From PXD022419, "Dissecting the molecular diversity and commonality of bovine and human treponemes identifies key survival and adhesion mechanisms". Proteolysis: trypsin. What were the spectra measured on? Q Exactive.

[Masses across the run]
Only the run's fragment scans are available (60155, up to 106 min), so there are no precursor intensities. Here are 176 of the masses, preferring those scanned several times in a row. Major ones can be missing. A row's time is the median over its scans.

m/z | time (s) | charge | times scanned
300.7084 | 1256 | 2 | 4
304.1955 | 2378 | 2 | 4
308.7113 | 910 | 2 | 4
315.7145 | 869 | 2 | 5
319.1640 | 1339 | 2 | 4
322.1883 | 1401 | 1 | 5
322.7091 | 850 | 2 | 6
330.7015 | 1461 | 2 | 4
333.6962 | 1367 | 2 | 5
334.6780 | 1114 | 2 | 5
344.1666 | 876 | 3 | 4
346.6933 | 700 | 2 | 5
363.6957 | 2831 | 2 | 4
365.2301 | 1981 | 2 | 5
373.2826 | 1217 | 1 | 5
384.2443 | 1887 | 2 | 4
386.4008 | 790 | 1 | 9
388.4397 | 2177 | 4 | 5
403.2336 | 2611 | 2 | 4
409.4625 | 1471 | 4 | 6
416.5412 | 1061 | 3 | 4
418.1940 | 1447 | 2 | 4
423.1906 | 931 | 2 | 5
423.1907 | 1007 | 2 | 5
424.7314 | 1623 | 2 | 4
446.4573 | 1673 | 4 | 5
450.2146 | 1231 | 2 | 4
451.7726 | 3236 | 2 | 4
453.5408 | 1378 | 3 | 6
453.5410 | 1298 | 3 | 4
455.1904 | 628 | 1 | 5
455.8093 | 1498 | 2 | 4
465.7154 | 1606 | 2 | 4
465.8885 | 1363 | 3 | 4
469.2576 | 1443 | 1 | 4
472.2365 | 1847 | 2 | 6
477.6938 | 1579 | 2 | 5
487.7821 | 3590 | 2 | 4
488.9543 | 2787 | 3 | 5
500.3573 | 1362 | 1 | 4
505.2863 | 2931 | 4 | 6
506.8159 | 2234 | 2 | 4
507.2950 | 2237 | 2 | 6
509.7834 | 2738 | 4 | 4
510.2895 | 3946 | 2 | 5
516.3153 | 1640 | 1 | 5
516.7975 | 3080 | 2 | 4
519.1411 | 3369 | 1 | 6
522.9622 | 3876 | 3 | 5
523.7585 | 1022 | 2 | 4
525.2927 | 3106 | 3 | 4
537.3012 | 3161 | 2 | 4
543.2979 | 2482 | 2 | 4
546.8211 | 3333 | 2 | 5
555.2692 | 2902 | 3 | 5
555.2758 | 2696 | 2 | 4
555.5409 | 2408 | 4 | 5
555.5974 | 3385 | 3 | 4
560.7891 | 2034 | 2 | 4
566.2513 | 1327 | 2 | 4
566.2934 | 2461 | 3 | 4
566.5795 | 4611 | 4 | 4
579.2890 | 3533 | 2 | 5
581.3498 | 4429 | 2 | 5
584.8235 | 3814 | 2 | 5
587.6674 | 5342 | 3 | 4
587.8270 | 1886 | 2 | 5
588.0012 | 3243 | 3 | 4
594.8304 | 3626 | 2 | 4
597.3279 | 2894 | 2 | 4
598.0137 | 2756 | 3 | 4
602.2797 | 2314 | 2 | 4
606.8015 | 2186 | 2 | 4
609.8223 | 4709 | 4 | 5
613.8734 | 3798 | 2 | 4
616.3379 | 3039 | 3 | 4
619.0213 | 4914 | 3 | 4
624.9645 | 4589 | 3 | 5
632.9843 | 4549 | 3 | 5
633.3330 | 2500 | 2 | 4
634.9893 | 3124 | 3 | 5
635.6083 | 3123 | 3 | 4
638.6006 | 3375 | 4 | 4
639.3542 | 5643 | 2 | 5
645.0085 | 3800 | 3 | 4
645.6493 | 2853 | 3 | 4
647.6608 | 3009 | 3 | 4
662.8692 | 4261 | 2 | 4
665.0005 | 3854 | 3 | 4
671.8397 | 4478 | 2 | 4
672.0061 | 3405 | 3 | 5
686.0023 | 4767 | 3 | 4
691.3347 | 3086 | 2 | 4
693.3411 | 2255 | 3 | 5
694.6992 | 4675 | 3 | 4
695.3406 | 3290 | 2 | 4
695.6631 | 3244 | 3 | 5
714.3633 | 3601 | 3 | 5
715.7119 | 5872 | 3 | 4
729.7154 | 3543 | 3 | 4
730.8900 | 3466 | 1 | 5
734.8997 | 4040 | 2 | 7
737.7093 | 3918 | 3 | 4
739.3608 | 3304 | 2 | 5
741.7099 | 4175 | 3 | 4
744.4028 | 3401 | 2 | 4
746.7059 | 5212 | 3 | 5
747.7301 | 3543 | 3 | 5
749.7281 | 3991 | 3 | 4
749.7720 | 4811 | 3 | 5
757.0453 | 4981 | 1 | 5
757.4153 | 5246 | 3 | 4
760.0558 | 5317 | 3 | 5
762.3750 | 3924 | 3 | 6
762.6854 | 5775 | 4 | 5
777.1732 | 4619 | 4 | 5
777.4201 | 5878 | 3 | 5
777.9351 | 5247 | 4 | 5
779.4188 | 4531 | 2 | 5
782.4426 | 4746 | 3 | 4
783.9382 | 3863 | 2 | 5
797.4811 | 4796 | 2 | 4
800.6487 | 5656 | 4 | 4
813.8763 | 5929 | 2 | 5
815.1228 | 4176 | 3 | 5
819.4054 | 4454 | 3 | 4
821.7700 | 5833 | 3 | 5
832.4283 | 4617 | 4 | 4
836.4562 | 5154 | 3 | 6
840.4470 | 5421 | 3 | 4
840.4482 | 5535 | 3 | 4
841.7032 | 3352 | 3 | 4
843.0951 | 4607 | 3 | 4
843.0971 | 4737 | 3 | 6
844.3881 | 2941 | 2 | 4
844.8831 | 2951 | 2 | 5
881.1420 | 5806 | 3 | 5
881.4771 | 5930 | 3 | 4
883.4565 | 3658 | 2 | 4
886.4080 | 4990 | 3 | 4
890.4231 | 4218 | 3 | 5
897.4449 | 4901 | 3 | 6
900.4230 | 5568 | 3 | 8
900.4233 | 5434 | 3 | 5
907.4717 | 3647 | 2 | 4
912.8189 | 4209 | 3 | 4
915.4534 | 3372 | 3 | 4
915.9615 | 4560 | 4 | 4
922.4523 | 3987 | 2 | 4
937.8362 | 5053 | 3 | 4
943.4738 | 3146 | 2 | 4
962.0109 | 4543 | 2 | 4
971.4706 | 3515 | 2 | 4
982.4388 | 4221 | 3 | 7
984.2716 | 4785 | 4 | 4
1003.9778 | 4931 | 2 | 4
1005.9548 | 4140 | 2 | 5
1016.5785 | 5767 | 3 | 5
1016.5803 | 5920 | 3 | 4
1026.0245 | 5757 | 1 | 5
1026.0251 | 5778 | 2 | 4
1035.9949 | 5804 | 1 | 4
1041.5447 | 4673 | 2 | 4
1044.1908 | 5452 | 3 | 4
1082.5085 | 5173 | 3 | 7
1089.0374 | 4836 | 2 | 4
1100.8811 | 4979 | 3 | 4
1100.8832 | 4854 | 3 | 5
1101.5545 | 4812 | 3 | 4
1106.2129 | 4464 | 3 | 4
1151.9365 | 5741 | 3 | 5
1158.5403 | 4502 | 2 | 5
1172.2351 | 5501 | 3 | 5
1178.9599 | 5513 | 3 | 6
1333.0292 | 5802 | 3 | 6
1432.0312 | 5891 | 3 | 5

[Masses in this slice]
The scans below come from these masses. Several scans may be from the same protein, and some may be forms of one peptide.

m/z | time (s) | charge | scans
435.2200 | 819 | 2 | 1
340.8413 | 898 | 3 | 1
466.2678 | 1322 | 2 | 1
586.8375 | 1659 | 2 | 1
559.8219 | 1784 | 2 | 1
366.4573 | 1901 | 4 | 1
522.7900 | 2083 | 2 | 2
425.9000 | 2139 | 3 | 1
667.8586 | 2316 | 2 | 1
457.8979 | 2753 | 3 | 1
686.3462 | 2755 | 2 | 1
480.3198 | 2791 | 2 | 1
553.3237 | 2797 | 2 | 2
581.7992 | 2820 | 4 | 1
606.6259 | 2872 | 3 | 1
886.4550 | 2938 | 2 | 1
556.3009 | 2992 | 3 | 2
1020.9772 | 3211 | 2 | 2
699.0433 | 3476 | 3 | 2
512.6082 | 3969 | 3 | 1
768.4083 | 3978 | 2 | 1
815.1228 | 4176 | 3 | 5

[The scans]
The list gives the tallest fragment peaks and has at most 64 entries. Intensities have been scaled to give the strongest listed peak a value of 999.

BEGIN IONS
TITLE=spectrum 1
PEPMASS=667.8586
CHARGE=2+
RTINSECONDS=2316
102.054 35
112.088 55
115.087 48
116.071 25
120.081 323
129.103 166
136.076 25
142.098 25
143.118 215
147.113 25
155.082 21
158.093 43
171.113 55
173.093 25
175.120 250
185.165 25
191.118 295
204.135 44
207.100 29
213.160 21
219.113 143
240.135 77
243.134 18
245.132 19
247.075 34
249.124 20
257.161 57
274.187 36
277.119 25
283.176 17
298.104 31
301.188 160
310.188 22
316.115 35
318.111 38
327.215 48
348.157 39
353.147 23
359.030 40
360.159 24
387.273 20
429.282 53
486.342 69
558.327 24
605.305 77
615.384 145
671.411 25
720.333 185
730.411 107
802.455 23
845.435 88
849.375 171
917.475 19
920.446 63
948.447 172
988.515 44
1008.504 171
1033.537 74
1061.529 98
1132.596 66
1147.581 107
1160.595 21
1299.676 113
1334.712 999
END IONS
Potential peptides:
1. GIRYDDEVIVR - very strong, 99%
Source protein: Large ribosomal subunit protein uL6 (rplF, A0A0B7H039, Treponema phagedenis)
Ions assigned: 102.054 is imm. E, 112.088 is imm. R-NH3, 136.076 is imm. Y, 143.118 is a2, 158.093 is y1-NH3, 171.113 is b2, 175.120 is y1, 257.161 is y2-NH3, 274.187 is y2, 310.188 is b3-NH3, 327.215 is b3, 387.273 is y3, 486.342 is y4, 605.305 is b5, 615.384 is y5, 720.333 is b6, 730.411 is y6, 845.435 is y7, 849.375 is b7, 920.446 is a8, 948.447 is b8, 1008.504 is y8, 1033.537 is a9, 1061.529 is b9, 1132.596 is a10, 1147.581 is y9-NH3, 1160.595 is b10, 1334.712 is precursor
Probably mixed in: AFEADMLEKPGK, 2+, precursor 668.34. Ions: 147.113 is y1, 204.135 is y2, 219.113 is b2, 301.188 is y3, 348.157 is b3, 429.282 is y4, 558.327 is y5, 671.411 is y6, 802.455 is y7, 917.475 is y8, 988.515 is y9

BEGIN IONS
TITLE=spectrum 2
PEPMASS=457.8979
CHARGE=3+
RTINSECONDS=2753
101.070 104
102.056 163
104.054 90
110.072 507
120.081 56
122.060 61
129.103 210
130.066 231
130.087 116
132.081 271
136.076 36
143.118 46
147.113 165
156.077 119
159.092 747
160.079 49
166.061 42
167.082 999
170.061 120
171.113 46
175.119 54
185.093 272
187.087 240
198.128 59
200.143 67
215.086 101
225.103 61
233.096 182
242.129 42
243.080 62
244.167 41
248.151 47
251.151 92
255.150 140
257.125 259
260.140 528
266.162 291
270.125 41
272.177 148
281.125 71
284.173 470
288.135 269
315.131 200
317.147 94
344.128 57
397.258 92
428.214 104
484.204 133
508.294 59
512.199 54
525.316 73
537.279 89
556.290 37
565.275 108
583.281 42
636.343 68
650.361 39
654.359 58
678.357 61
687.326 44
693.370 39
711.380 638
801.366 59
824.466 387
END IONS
Potential peptides:
1. EMTWLGEQIHK - very strong, 99%
Source protein: Alpha/beta fold hydrolase (FUT82_12860, A0A0B7GWZ7, Treponema phagedenis)
Ions assigned: 101.070 is imm. Q, 102.056 is a1, 104.054 is imm. M, 110.072 is imm. H, 129.103 is y1-H2O, 130.087 is y1-NH3, 147.113 is y1, 159.092 is imm. W, 233.096 is a2, 243.080 is b2-H2O, 266.162 is y2-H2O, 284.173 is y2, 315.131 is int(GEQ), 344.128 is b3-H2O, 397.258 is y3, 428.214 is int(LGEQ), 508.294 is y4-NH3, 525.316 is y4, 636.343 is y5-H2O, 654.359 is y5, 693.370 is y6-H2O, 711.380 is y6, 824.466 is y7

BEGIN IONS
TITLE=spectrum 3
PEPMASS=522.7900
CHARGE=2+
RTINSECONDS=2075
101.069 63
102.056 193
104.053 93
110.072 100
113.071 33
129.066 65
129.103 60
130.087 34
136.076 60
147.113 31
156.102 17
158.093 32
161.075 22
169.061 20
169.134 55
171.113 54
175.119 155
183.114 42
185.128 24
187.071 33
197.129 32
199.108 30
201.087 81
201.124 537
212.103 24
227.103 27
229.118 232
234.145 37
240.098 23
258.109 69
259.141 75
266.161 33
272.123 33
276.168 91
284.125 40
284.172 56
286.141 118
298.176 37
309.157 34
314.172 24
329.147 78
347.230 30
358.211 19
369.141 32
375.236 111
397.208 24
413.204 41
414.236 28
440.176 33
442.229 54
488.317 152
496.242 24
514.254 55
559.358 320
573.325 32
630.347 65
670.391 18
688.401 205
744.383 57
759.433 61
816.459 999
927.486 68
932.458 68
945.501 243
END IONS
Potential peptides:
1. VEGAEALVTR - very strong, 99%
Source protein: Large ribosomal subunit protein uL6 (rplF, A0A0B7H039, Treponema phagedenis)
Ions assigned: 102.056 is imm. E, 129.066 is int(GA), 158.093 is y1-NH3, 169.061 is int(EG-H2O), 175.119 is y1, 185.128 is int(AL), 187.071 is int(EG), 201.087 is int(AE), 201.124 is a2, 229.118 is b2, 240.098 is int(EGA-H2O), 258.109 is int(EGA), 259.141 is y2-NH3, 272.123 is int(AEA), 276.168 is y2, 286.141 is b3, 314.172 is int(EAL), 329.147 is int(GAEA), 358.211 is y3-NH3, 375.236 is y3, 488.317 is y4, 559.358 is y5, 670.391 is y6-H2O, 688.401 is y6, 759.433 is y7, 816.459 is y8, 927.486 is y9-H2O, 945.501 is y9

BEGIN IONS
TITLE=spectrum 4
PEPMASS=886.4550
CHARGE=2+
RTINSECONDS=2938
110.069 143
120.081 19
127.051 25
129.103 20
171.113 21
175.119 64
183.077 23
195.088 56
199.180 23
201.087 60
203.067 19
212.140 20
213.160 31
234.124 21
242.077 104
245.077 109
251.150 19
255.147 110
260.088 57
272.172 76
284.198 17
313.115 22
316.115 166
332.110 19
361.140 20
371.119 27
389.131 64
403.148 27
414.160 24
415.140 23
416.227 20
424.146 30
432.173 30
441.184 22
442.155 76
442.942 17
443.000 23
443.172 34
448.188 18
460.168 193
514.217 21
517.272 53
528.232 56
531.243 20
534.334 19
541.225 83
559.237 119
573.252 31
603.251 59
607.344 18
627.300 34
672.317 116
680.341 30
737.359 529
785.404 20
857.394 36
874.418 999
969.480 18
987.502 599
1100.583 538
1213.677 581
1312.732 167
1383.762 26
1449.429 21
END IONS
Potential peptides:
1. GSDEAVLLIHGYTGSPR - very strong, 99%
Source protein: Alpha/beta fold hydrolase (FUT82_12860, A0A0B7GWZ7, Treponema phagedenis)
Ions assigned: 110.069 is imm. H, 127.051 is b2-H2O, 171.113 is int(AV), 175.119 is y1, 183.077 is int(EA-H2O), 195.088 is int(HG), 201.087 is int(EA), 203.067 is int(SD), 213.160 is int(VL), 242.077 is b3-H2O, 245.077 is int(DE), 251.150 is int(IH), 255.147 is y2-NH3, 260.088 is b3, 272.172 is y2, 284.198 is int(AVL), 316.115 is int(DEA), 332.110 is int(SDE), 371.119 is b4-H2O, 389.131 is b4, 403.148 is int(SDEA), 416.227 is y4, 432.173 is a5, 442.155 is b5-H2O, 460.168 is b5, 517.272 is y5, 531.243 is a6, 541.225 is b6-H2O, 559.237 is b6, 607.344 is y11++, 672.317 is b7, 680.341 is y6, 737.359 is y7, 785.404 is b8, 857.394 is y8-NH3, 874.418 is y8, 987.502 is y9, 1100.583 is y10, 1213.677 is y11, 1312.732 is y12

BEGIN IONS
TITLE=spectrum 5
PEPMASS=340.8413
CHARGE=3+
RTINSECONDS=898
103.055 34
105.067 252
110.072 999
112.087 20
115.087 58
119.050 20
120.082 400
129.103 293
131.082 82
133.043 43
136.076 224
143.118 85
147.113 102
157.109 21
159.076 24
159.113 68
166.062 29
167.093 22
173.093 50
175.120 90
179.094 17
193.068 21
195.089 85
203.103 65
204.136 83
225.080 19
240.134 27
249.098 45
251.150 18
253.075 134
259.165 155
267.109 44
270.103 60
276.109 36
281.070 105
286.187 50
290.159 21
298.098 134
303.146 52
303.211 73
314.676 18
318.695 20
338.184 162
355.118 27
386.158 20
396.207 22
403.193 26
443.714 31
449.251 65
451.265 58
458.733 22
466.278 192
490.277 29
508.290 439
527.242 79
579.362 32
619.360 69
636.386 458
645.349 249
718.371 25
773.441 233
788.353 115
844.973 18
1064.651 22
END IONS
Potential peptides:
1. SC[Carbamidomethyl]HGLYRK - very strong, 99%
Source protein: Large ribosomal subunit protein uL6 (rplF, A0A0B7H039, Treponema phagedenis)
Ions assigned: 110.072 is imm. H, 112.087 is imm. R-NH3, 129.103 is y1-H2O, 133.043 is imm. C(cam), 136.076 is imm. Y, 147.113 is y1, 193.068 is b3++, 286.187 is y2-NH3, 303.211 is y2, 318.695 is y5++, 355.118 is int(C[Carbamidomethyl]HG), 449.251 is y3-NH3, 466.278 is y3, 490.277 is int(GLYR), 579.362 is y4, 619.360 is y5-NH3, 636.386 is y5, 773.441 is y6

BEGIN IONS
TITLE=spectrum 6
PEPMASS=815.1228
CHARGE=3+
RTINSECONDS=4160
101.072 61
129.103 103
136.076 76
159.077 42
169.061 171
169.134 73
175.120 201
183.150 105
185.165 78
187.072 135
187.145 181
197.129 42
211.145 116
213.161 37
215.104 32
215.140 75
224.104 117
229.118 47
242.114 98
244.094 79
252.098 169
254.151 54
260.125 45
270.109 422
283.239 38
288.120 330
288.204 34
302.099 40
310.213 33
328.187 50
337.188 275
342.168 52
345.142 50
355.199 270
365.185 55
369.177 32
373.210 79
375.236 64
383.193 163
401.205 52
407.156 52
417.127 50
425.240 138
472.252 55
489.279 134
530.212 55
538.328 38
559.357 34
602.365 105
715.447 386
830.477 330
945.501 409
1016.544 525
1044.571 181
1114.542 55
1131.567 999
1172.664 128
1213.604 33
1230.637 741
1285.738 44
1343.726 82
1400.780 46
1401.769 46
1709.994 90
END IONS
Against scan 3, the neutral mass is about 1398.78 Da heavier. Recurring here: that scan's y1, y3, y5 and y9.
Potential peptides:
1. LTQDYLPLVDIKVEGAEALVTR - strong, 90%
Source protein: Large ribosomal subunit protein uL6 (rplF, A0A0B7H039, Treponema phagedenis)
Ions assigned: 101.072 is imm. Q, 136.076 is imm. Y, 175.120 is y1, 187.145 is a2, 197.129 is b2-H2O, 215.140 is b2, 375.236 is y3, 559.357 is y5, 945.501 is y9, 1044.571 is y10, 1172.664 is y11, 1400.780 is y13, 1709.994 is y16
Probably mixed in: EGTIVDADDLINSLR, 2+, precursor 815.92. Ions: 187.072 is b2, 288.120 is b3, 288.204 is y2, 401.205 is b4, 489.279 is y4, 602.365 is y5, 715.447 is y6, 830.477 is y7, 1016.544 is y9, 1131.567 is y10, 1230.637 is y11, 1343.726 is y12

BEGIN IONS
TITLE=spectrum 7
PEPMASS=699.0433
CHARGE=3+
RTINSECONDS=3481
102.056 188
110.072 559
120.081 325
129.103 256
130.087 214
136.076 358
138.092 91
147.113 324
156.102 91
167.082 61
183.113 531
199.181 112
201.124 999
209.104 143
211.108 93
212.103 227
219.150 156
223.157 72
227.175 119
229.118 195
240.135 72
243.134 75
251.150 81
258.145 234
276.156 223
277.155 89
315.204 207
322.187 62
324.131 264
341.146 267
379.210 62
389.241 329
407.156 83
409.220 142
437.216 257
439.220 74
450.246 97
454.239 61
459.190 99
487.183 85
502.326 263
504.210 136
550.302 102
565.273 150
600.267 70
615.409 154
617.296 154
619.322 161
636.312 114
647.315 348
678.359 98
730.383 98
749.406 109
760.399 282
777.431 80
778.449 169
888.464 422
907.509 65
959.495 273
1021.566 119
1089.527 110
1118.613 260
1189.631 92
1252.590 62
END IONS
Potential peptides:
1. EVIDAHLQAPNEYLILEK - very strong, 99%
Source protein: Alpha/beta fold hydrolase (FUT82_12860, A0A0B7GWZ7, Treponema phagedenis)
Ions assigned: 102.056 is a1, 110.072 is imm. H, 129.103 is y1-H2O, 130.087 is y1-NH3, 136.076 is imm. Y, 147.113 is y1, 199.181 is int(LI-CO), 201.124 is a2, 209.104 is int(AH), 211.108 is b2-H2O, 212.103 is int(PN), 223.157 is int(HL-CO), 227.175 is int(LI), 229.118 is b2, 243.134 is int(LE), 251.150 is int(HL), 258.145 is y2-H2O, 276.156 is y2, 277.155 is int(YL), 322.187 is int(AHL), 324.131 is int(DAH), 341.146 is int(PNE), 379.210 is int(HLQ), 389.241 is y3, 407.156 is int(NEY), 437.216 is int(IDAH), 439.220 is b4-H2O, 450.246 is int(AHLQ), 502.326 is y4, 504.210 is int(PNEY), 615.409 is y5, 617.296 is int(PNEYL), 647.315 is b6-H2O, 730.383 is int(PNEYLI), 760.399 is b7-H2O, 888.464 is b8-H2O, 907.509 is y7, 959.495 is b9-H2O, 1021.566 is y8, 1118.613 is y9

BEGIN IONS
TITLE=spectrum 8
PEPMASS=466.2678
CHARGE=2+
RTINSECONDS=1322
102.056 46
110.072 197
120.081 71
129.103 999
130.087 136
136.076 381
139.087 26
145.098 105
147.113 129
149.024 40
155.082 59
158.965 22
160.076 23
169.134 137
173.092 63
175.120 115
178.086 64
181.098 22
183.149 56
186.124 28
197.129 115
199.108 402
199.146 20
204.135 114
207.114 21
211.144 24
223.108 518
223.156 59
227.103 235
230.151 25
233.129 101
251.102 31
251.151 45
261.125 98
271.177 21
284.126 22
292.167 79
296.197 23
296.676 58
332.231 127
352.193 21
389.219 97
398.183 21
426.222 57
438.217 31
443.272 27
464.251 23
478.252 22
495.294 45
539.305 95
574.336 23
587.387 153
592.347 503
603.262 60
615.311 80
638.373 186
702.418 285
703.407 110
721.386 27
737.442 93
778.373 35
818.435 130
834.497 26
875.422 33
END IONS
Potential peptides:
1. LPEPYKGK - very strong, 99%
Source protein: Large ribosomal subunit protein uL6 (rplF, A0A0B7H039, Treponema phagedenis)
Ions assigned: 102.056 is imm. E, 129.103 is y1-H2O, 130.087 is y1-NH3, 136.076 is imm. Y, 147.113 is y1, 183.149 is a2, 186.124 is y2-H2O, 204.135 is y2, 211.144 is b2, 296.676 is y5++, 332.231 is y3, 352.193 is y6-H2O++, 389.219 is int(PYK), 495.294 is y4, 592.347 is y5, 615.311 is int(PEPYK), 721.386 is y6, 818.435 is y7

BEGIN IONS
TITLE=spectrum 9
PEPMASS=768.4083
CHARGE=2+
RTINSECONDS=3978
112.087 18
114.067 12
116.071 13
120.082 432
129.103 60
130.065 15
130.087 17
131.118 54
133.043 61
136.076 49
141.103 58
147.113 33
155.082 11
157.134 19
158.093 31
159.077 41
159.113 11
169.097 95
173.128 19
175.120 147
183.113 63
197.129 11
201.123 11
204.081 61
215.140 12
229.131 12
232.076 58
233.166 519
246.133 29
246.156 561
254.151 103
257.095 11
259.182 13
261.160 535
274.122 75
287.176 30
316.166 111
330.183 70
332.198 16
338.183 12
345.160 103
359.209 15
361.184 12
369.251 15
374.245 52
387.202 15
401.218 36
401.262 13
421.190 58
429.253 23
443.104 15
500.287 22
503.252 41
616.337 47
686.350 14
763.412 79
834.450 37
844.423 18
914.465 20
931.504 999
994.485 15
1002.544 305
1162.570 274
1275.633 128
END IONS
Potential peptides:
1. IFLC[Carbamidomethyl]APAFIAADAR - very strong, 99%
Source protein: Alpha/beta fold hydrolase (FUT82_12860, A0A0B7GWZ7, Treponema phagedenis)
Ions assigned: 112.087 is imm. R-NH3, 120.082 is imm. F, 133.043 is imm. C(cam), 141.103 is int(AP-CO), 158.093 is y1-NH3, 169.097 is int(AP), 175.120 is y1, 204.081 is int(C[Carbamidomethyl]A-CO), 229.131 is y2-NH3, 232.076 is int(C[Carbamidomethyl]A), 233.166 is a2, 246.156 is y2, 261.160 is b2, 274.122 is int(LC[Carbamidomethyl]), 316.166 is int(PAF), 332.198 is int(AFI), 345.160 is int(LC[Carbamidomethyl]A), 361.184 is y3, 374.245 is b3, 387.202 is int(APAF), 421.190 is int(FLC[Carbamidomethyl]), 429.253 is int(PAFI), 500.287 is int(PAFIA), 616.337 is y6, 763.412 is y7, 834.450 is y8, 931.504 is y9, 1002.544 is y10, 1162.570 is y11

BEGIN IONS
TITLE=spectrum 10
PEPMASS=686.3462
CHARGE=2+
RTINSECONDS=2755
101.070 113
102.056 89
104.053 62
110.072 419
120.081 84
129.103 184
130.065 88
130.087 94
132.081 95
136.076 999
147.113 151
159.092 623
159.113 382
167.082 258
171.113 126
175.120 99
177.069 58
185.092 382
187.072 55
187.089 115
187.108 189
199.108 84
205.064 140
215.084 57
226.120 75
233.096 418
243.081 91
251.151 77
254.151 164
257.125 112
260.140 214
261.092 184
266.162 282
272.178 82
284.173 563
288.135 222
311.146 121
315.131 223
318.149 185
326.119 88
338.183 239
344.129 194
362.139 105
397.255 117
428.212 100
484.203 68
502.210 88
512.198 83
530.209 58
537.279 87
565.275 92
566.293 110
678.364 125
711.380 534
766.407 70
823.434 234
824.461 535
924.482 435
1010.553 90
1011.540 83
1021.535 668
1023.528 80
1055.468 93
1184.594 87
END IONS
Same neutral mass as scan 2, in a different charge state and at about the same time. The peaks in common include scan 2's y1, y2, y3, y6 and y7.
Potential peptides:
1. EMTWLGEQIHK - strong, 90%
Source protein: Alpha/beta fold hydrolase (FUT82_12860, A0A0B7GWZ7, Treponema phagedenis)
Ions assigned: 101.070 is imm. Q, 102.056 is a1, 104.053 is imm. M, 110.072 is imm. H, 129.103 is y1-H2O, 130.087 is y1-NH3, 147.113 is y1, 159.092 is imm. W, 233.096 is a2, 243.081 is b2-H2O, 261.092 is b2, 266.162 is y2-H2O, 284.173 is y2, 315.131 is int(GEQ), 344.129 is b3-H2O, 362.139 is b3, 397.255 is y3, 530.209 is b4-H2O, 711.380 is y6, 824.461 is y7, 1010.553 is y8

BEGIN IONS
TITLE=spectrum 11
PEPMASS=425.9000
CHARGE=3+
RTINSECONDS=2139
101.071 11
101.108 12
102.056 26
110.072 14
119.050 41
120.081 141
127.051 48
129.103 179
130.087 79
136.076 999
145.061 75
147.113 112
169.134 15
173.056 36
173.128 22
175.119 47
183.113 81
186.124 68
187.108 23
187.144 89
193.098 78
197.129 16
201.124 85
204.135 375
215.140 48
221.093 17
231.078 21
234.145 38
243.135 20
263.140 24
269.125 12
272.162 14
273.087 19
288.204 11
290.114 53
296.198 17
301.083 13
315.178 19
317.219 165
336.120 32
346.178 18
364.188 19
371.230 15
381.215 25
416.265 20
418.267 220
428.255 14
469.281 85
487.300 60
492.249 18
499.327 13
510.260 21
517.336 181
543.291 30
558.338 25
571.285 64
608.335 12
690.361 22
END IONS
Potential peptides:
1. ERVGEFAAQIR - strong, 90%
Source protein: Large ribosomal subunit protein uL6 (rplF, A0A0B7H039, Treponema phagedenis)
Ions assigned: 101.071 is imm. Q, 102.056 is a1, 120.081 is imm. F, 175.119 is y1, 269.125 is b2-NH3, 288.204 is y2, 416.265 is y3, 487.300 is y4, 543.291 is a5, 558.338 is y5, 571.285 is b5
Probably mixed in: DGYVTLGK, 2+, precursor 426.73. Ions: 147.113 is y1, 173.056 is b2, 204.135 is y2, 317.219 is y3, 336.120 is b3, 418.267 is y4, 517.336 is y5

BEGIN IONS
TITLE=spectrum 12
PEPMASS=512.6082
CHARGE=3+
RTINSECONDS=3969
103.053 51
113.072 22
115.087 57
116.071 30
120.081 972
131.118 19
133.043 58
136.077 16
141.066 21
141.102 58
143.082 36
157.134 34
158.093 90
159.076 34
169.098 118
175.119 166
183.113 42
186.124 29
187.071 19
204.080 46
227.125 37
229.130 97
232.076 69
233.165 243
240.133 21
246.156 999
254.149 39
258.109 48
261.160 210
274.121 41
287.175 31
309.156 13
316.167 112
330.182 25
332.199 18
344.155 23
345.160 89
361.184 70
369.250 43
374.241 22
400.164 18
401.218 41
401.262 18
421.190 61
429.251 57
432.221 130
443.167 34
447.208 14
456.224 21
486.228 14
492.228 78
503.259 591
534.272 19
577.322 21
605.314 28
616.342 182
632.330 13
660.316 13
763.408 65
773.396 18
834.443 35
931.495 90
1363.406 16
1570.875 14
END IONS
Same neutral mass as scan 9, at another charge and at about the same time. The peaks in common include scan 9's b3, y1, y2, y3, y6, y7, y8 and y9.
Potential peptides:
1. IFLC[Carbamidomethyl]APAFIAADAR - very strong, 99%
Source protein: Alpha/beta fold hydrolase (FUT82_12860, A0A0B7GWZ7, Treponema phagedenis)
Ions assigned: 115.087 is int(AA-CO), 120.081 is imm. F, 133.043 is imm. C(cam), 141.102 is int(AP-CO), 143.082 is int(AA), 158.093 is y1-NH3, 159.076 is int(AD-CO), 169.098 is int(AP), 175.119 is y1, 187.071 is int(AD), 204.080 is int(C[Carbamidomethyl]A-CO), 229.130 is y2-NH3, 232.076 is int(C[Carbamidomethyl]A), 233.165 is a2, 240.133 is int(APA), 246.156 is y2, 258.109 is int(AAD), 261.160 is b2, 274.121 is int(LC[Carbamidomethyl]), 316.167 is int(PAF), 332.199 is int(AFI), 344.155 is y3-NH3, 345.160 is int(LC[Carbamidomethyl]A), 361.184 is y3, 374.241 is b3, 400.164 is int(C[Carbamidomethyl]APA), 421.190 is int(FLC[Carbamidomethyl]), 429.251 is int(PAFI), 432.221 is y4, 486.228 is y5-NH3, 492.228 is int(FLC[Carbamidomethyl]A), 503.259 is y5, 534.272 is b4, 605.314 is b5, 616.342 is y6, 763.408 is y7, 773.396 is b7, 834.443 is y8, 931.495 is y9

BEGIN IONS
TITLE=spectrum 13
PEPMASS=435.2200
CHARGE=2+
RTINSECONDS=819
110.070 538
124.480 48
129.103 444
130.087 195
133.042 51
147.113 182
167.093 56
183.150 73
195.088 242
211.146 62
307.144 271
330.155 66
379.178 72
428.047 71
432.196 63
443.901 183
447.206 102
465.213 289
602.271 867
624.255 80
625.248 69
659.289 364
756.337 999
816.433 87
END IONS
Potential peptides:
1. LPGHGTC[Carbamidomethyl]K - very strong, 99%
Source protein: Alpha/beta fold hydrolase (FUT82_12860, A0A0B7GWZ7, Treponema phagedenis)
Ions assigned: 110.070 is imm. H, 129.103 is y1-H2O, 130.087 is y1-NH3, 133.042 is imm. C(cam), 147.113 is y1, 167.093 is int(GH-CO), 183.150 is a2, 195.088 is int(GH), 211.146 is b2, 307.144 is y2, 330.155 is y6++, 447.206 is y4-H2O, 465.213 is y4, 602.271 is y5, 659.289 is y6, 756.337 is y7

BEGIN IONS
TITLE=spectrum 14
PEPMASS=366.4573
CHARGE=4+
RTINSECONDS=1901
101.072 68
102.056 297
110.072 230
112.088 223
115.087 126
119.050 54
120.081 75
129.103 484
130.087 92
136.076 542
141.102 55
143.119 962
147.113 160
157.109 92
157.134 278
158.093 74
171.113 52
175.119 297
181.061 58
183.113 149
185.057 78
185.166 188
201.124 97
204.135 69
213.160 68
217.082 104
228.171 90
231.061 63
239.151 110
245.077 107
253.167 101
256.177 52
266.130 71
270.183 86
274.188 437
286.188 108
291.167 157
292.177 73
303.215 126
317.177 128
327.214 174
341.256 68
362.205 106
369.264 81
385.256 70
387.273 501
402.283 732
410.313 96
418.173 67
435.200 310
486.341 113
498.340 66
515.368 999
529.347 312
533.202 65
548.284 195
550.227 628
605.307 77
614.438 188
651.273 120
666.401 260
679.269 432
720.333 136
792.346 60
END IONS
Compared with scan 1, this peptide measures about 128.10 Da heavier. Shared peaks include that scan's b2, b3, b5 and b6. Shifted by that mass: scan 1's y1 to 303.215 (y2 here), y2 to 402.283 (y3 here), y3 to 515.368 (y4 here), y4 to 614.438 (y5 here).
Potential peptides:
1. GIRYDDEVIVRK - very strong, 99%
Source protein: Large ribosomal subunit protein uL6 (rplF, A0A0B7H039, Treponema phagedenis)
Ions assigned: 102.056 is imm. E, 112.088 is imm. R-NH3, 129.103 is y1-H2O, 130.087 is y1-NH3, 136.076 is imm. Y, 143.119 is a2, 147.113 is y1, 171.113 is b2, 286.188 is y2-NH3, 303.215 is y2, 327.214 is b3, 369.264 is int(IVR), 385.256 is y3-NH3, 402.283 is y3, 435.200 is int(RYD), 498.340 is y4-NH3, 515.368 is y4, 548.284 is int(IRYD), 550.227 is int(RYDD), 605.307 is b5, 614.438 is y5, 720.333 is b6

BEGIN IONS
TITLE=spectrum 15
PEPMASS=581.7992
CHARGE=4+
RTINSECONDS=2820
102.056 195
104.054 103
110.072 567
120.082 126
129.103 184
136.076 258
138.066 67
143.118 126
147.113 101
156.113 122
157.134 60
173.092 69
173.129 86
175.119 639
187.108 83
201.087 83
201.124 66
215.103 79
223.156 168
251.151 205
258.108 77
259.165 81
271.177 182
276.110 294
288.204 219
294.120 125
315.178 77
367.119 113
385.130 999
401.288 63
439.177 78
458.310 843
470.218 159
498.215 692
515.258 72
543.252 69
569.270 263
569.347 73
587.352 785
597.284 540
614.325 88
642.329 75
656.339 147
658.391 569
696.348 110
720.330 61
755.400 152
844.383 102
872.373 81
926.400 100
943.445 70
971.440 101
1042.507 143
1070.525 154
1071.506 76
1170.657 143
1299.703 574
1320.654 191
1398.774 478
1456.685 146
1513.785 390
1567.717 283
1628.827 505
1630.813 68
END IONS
Potential peptides:
1. SC[Carbamidomethyl]HIVVDDVEREQVAEGIIR - very strong, 99%
Source protein: Alpha/beta fold hydrolase (FUT82_12860, A0A0B7GWZ7, Treponema phagedenis)
Ions assigned: 102.056 is imm. E, 110.072 is imm. H, 173.092 is int(AE-CO), 175.119 is y1, 187.108 is int(VD-CO), 201.087 is int(AE), 215.103 is int(VD), 223.156 is int(HI-CO), 251.151 is int(HI), 258.108 is int(EQ), 271.177 is y2-NH3, 288.204 is y2, 367.119 is b3-H2O, 385.130 is b3, 401.288 is y3, 458.310 is y4, 470.218 is a4, 498.215 is b4, 543.252 is int(EREQ), 569.347 is y5-H2O, 587.352 is y5, 597.284 is b5, 658.391 is y6, 696.348 is b6, 720.330 is b12++, 926.400 is b8, 1170.657 is y10, 1299.703 is y11, 1398.774 is y12, 1513.785 is y13, 1567.717 is b13, 1628.827 is y14

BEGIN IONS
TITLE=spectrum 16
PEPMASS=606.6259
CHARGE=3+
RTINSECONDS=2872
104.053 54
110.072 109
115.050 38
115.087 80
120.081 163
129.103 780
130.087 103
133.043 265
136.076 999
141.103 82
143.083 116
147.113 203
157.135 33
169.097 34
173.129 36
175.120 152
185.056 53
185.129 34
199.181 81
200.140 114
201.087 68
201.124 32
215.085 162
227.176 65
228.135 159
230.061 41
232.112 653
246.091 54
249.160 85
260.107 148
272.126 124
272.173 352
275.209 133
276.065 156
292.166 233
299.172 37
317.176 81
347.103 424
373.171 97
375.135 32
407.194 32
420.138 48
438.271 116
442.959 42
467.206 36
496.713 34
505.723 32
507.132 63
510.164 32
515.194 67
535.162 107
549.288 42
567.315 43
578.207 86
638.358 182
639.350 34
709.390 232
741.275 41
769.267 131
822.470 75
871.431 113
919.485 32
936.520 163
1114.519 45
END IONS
Potential peptides:
1. C[Carbamidomethyl]VC[Carbamidomethyl]DAYINLAAEYKK - very strong, 99%
Source protein: Alpha/beta fold hydrolase (FUT82_12860, A0A0B7GWZ7, Treponema phagedenis)
Ions assigned: 115.087 is int(AA-CO), 129.103 is y1-H2O, 130.087 is y1-NH3, 133.043 is a1, 136.076 is imm. Y, 143.083 is int(AA), 147.113 is y1, 157.135 is int(LA-CO), 185.129 is int(LA), 200.140 is int(IN-CO), 201.087 is int(AE), 228.135 is int(IN), 232.112 is a2, 260.107 is b2, 272.126 is int(AAE), 275.209 is y2, 276.065 is int(C[Carbamidomethyl]D), 292.166 is int(YK), 299.172 is int(NLA), 347.103 is int(C[Carbamidomethyl]DA), 375.135 is int(VC[Carbamidomethyl]D), 420.138 is b3, 438.271 is y3, 510.164 is int(C[Carbamidomethyl]DAY), 535.162 is b4, 567.315 is y4, 638.358 is y5, 709.390 is y6, 741.275 is a6, 769.267 is b6, 822.470 is y7, 919.485 is y8-NH3, 936.520 is y8

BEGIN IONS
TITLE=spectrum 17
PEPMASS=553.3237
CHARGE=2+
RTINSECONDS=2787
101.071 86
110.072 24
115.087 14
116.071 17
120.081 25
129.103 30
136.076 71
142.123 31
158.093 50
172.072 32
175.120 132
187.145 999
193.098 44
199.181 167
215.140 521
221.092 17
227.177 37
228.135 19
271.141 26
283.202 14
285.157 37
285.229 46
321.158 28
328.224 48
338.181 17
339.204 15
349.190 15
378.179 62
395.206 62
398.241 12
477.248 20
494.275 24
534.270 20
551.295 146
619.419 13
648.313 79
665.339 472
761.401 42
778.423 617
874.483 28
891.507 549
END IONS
Potential peptides:
1. TLIINGVGYR - very strong, 99%
Source protein: Large ribosomal subunit protein uL6 (rplF, A0A0B7H039, Treponema phagedenis)
Ions assigned: 136.076 is imm. Y, 158.093 is y1-NH3, 172.072 is int(NG), 175.120 is y1, 187.145 is a2, 193.098 is int(GY-CO), 199.181 is int(LI-CO), 215.140 is b2, 221.092 is int(GY), 227.177 is int(LI), 228.135 is int(IN), 271.141 is int(NGV), 285.157 is int(ING), 321.158 is y2-NH3, 328.224 is b3, 338.181 is y2, 378.179 is y3-NH3, 395.206 is y3, 398.241 is int(IING), 477.248 is y4-NH3, 494.275 is y4, 534.270 is y5-NH3, 551.295 is y5, 648.313 is y6-NH3, 665.339 is y6, 761.401 is y7-NH3, 778.423 is y7, 874.483 is y8-NH3, 891.507 is y8

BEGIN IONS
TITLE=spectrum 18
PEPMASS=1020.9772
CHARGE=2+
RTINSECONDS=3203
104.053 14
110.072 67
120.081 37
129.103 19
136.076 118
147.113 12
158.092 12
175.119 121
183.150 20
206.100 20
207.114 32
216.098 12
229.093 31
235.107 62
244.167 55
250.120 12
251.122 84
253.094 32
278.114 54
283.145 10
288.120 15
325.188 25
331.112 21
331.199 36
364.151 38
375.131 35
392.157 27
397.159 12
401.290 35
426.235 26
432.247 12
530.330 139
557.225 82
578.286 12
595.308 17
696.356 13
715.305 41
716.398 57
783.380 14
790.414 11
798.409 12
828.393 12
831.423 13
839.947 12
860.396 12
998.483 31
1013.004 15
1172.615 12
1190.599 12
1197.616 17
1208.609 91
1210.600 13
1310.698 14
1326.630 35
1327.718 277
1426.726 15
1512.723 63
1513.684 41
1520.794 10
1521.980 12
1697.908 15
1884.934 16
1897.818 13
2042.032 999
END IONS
Potential peptides:
1. MFYNNYPINTSTYTSPK - very strong, 99%
Source protein: Alpha/beta fold hydrolase (FUT82_12860, A0A0B7GWZ7, Treponema phagedenis)
Ions assigned: 104.053 is imm. M, 120.081 is imm. F, 129.103 is y1-H2O, 136.076 is imm. Y, 147.113 is y1, 244.167 is y2, 251.122 is a2, 331.199 is y3, 432.247 is y4, 578.286 is y5-NH3, 595.308 is y5, 696.356 is y6, 998.483 is y9, 1190.599 is y11-H2O, 1208.609 is y11
Probably mixed in: AYEVHDLGIGRDADELLR, 2+, precursor 1021.52. Ions: 175.119 is y1, 235.107 is b2, 364.151 is b3, 401.290 is y3, 530.330 is y4, 715.305 is b6, 716.398 is y6, 828.393 is b7, 831.423 is y7

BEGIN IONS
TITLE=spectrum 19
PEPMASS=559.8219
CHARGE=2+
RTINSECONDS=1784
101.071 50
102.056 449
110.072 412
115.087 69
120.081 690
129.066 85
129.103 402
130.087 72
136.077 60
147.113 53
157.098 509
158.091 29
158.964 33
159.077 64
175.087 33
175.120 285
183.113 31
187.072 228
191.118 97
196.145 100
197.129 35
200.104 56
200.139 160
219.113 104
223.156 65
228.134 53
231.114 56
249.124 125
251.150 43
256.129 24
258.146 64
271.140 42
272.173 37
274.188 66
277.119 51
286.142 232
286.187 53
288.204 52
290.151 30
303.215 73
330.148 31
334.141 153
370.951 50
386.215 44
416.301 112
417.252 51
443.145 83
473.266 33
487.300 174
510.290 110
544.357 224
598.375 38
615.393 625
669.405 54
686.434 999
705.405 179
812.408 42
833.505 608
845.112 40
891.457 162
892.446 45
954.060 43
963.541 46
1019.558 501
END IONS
Potential peptides:
1. VGEFAAQIRK - very strong, 99%
Source protein: Large ribosomal subunit protein uL6 (rplF, A0A0B7H039, Treponema phagedenis)
Ions assigned: 101.071 is imm. Q, 102.056 is imm. E, 120.081 is imm. F, 129.103 is a2, 130.087 is y1-NH3, 147.113 is y1, 157.098 is b2, 159.077 is int(GE-CO), 187.072 is int(GE), 191.118 is int(FA-CO), 200.104 is int(AQ), 219.113 is int(FA), 249.124 is int(EF-CO), 258.146 is a3, 271.140 is int(AAQ), 277.119 is int(EF), 286.142 is b3, 286.187 is y2-NH3, 290.151 is int(FAA), 303.215 is y2, 334.141 is int(GEF), 416.301 is y3, 417.252 is y7++, 473.266 is y8-NH3++, 510.290 is y9++, 544.357 is y4, 598.375 is y5-NH3, 615.393 is y5, 669.405 is y6-NH3, 686.434 is y6, 833.505 is y7, 1019.558 is y9

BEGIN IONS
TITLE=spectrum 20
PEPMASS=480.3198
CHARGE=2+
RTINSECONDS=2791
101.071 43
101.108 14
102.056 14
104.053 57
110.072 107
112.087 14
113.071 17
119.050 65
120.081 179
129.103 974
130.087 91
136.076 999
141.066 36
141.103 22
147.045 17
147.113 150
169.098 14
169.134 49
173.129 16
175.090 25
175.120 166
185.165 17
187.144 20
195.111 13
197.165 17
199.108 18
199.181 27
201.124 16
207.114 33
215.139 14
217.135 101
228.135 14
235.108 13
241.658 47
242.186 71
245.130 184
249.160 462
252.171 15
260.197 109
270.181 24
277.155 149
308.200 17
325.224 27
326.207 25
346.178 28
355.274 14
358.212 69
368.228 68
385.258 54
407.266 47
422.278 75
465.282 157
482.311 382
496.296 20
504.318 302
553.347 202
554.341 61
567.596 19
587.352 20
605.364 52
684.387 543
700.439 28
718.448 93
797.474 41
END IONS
Potential peptides:
1. LKLTPFLK - very strong, 99%
Source protein: Alpha/beta fold hydrolase (FUT82_12860, A0A0B7GWZ7, Treponema phagedenis)
Ions assigned: 101.108 is imm. K, 120.081 is imm. F, 129.103 is y1-H2O, 130.087 is y1-NH3, 147.113 is y1, 242.186 is b2, 260.197 is y2, 355.274 is b3, 407.266 is y3, 504.318 is y4, 587.352 is y5-H2O, 605.364 is y5, 700.439 is b6, 718.448 is y6

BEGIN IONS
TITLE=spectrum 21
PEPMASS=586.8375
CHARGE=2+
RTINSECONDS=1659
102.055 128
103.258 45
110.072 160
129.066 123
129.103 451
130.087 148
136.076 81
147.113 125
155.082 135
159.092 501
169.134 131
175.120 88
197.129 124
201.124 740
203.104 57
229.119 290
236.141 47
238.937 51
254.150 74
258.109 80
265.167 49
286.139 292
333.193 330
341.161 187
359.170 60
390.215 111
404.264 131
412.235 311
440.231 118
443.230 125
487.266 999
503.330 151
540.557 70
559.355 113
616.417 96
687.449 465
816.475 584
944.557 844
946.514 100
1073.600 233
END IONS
Against scan 3, the neutral mass is about 128.10 Da heavier. Shared peaks include that scan's b2 and b3. Moved by the same mass: scan 3's y2 to 404.264 (y3 here), y3 to 503.330 (y4 here), y4 to 616.417 (y5 here), y5 to 687.449 (y6 here), y8 to 944.557 (y9 here).
Potential peptides:
1. VEGAEALVTRK - very strong, 99%
Source protein: Large ribosomal subunit protein uL6 (rplF, A0A0B7H039, Treponema phagedenis)
Ions assigned: 102.055 is imm. E, 129.103 is y1-H2O, 130.087 is y1-NH3, 147.113 is y1, 201.124 is a2, 229.119 is b2, 258.109 is int(EGA), 286.139 is b3, 404.264 is y3, 503.330 is y4, 616.417 is y5, 687.449 is y6, 944.557 is y9, 1073.600 is y10

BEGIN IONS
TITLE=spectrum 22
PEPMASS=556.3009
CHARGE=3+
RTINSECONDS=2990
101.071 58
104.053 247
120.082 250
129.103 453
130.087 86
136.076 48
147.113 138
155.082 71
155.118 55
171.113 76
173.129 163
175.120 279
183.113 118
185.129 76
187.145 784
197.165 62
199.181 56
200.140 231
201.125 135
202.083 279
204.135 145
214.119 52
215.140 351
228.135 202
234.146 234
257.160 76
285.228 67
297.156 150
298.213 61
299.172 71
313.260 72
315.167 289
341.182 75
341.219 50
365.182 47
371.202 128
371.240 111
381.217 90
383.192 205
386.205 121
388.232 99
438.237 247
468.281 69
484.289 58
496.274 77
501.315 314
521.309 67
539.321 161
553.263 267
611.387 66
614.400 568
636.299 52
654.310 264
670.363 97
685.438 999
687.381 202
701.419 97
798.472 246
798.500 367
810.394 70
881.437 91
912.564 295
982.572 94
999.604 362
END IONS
Potential peptides:
1. KLLSNMVAGVTN[Deamidated]GFSK - very strong, 99%
Source protein: Large ribosomal subunit protein uL6 (rplF, A0A0B7H039, Treponema phagedenis)
Ions assigned: 104.053 is imm. M, 120.082 is imm. F, 129.103 is y1-H2O, 130.087 is y1-NH3, 147.113 is y1, 228.135 is int(VAG), 234.146 is y2, 297.156 is int(LSN-H2O), 315.167 is int(LSN), 381.217 is y3, 438.237 is y4, 539.321 is b5-NH3, 553.263 is y5, 636.299 is y6-H2O, 654.310 is y6, 670.363 is b6-NH3, 687.381 is b6, 810.394 is y8, 881.437 is y9

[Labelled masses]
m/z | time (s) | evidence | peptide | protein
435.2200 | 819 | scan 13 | LPGHGTC[Carbamidomethyl]K | Alpha/beta fold hydrolase (A0A0B7GWZ7)
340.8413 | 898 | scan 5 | SC[Carbamidomethyl]HGLYRK | rplF
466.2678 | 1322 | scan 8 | LPEPYKGK | rplF
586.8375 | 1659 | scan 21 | VEGAEALVTRK | rplF
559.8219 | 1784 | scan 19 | VGEFAAQIRK | rplF
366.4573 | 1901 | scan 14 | GIRYDDEVIVRK | rplF
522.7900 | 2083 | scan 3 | VEGAEALVTR | rplF
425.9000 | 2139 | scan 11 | ERVGEFAAQIR | rplF
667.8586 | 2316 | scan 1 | GIRYDDEVIVR | rplF
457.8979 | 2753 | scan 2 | EMTWLGEQIHK | Alpha/beta fold hydrolase (A0A0B7GWZ7)
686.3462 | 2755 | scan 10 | EMTWLGEQIHK | Alpha/beta fold hydrolase (A0A0B7GWZ7)
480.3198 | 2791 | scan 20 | LKLTPFLK | Alpha/beta fold hydrolase (A0A0B7GWZ7)
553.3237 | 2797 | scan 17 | TLIINGVGYR | rplF
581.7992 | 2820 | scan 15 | SC[Carbamidomethyl]HIVVDDVEREQVAEGIIR | Alpha/beta fold hydrolase (A0A0B7GWZ7)
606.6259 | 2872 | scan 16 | C[Carbamidomethyl]VC[Carbamidomethyl]DAYINLAAEYKK | Alpha/beta fold hydrolase (A0A0B7GWZ7)
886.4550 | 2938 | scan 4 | GSDEAVLLIHGYTGSPR | Alpha/beta fold hydrolase (A0A0B7GWZ7)
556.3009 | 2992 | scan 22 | KLLSNMVAGVTN[Deamidated]GFSK | rplF
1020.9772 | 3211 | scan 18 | MFYNNYPINTSTYTSPK | Alpha/beta fold hydrolase (A0A0B7GWZ7)
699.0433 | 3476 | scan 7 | EVIDAHLQAPNEYLILEK | Alpha/beta fold hydrolase (A0A0B7GWZ7)
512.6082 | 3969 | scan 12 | IFLC[Carbamidomethyl]APAFIAADAR | Alpha/beta fold hydrolase (A0A0B7GWZ7)
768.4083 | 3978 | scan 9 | IFLC[Carbamidomethyl]APAFIAADAR | Alpha/beta fold hydrolase (A0A0B7GWZ7)
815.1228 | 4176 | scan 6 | LTQDYLPLVDIKVEGAEALVTR | rplF

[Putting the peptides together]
- Scans 1, 3, 5, 6, 8, 11, 14, 17, 19, 21 and 22: 11 peptides of Large ribosomal subunit protein uL6 (rplF, A0A0B7H039, Treponema phagedenis). These scans cover residues 33-55, 63-95, 139-150 and 153-172 of its 179 residues.
- Scans 2, 4, 7, 9, 10, 12, 13, 15, 16, 18 and 20: 9 peptides of Alpha/beta fold hydrolase (FUT82_12860, A0A0B7GWZ7, Treponema phagedenis). These scans cover residues 1-17, 21-48, 58-65, 79-93, 118-139 and 212-249 of its 253 residues.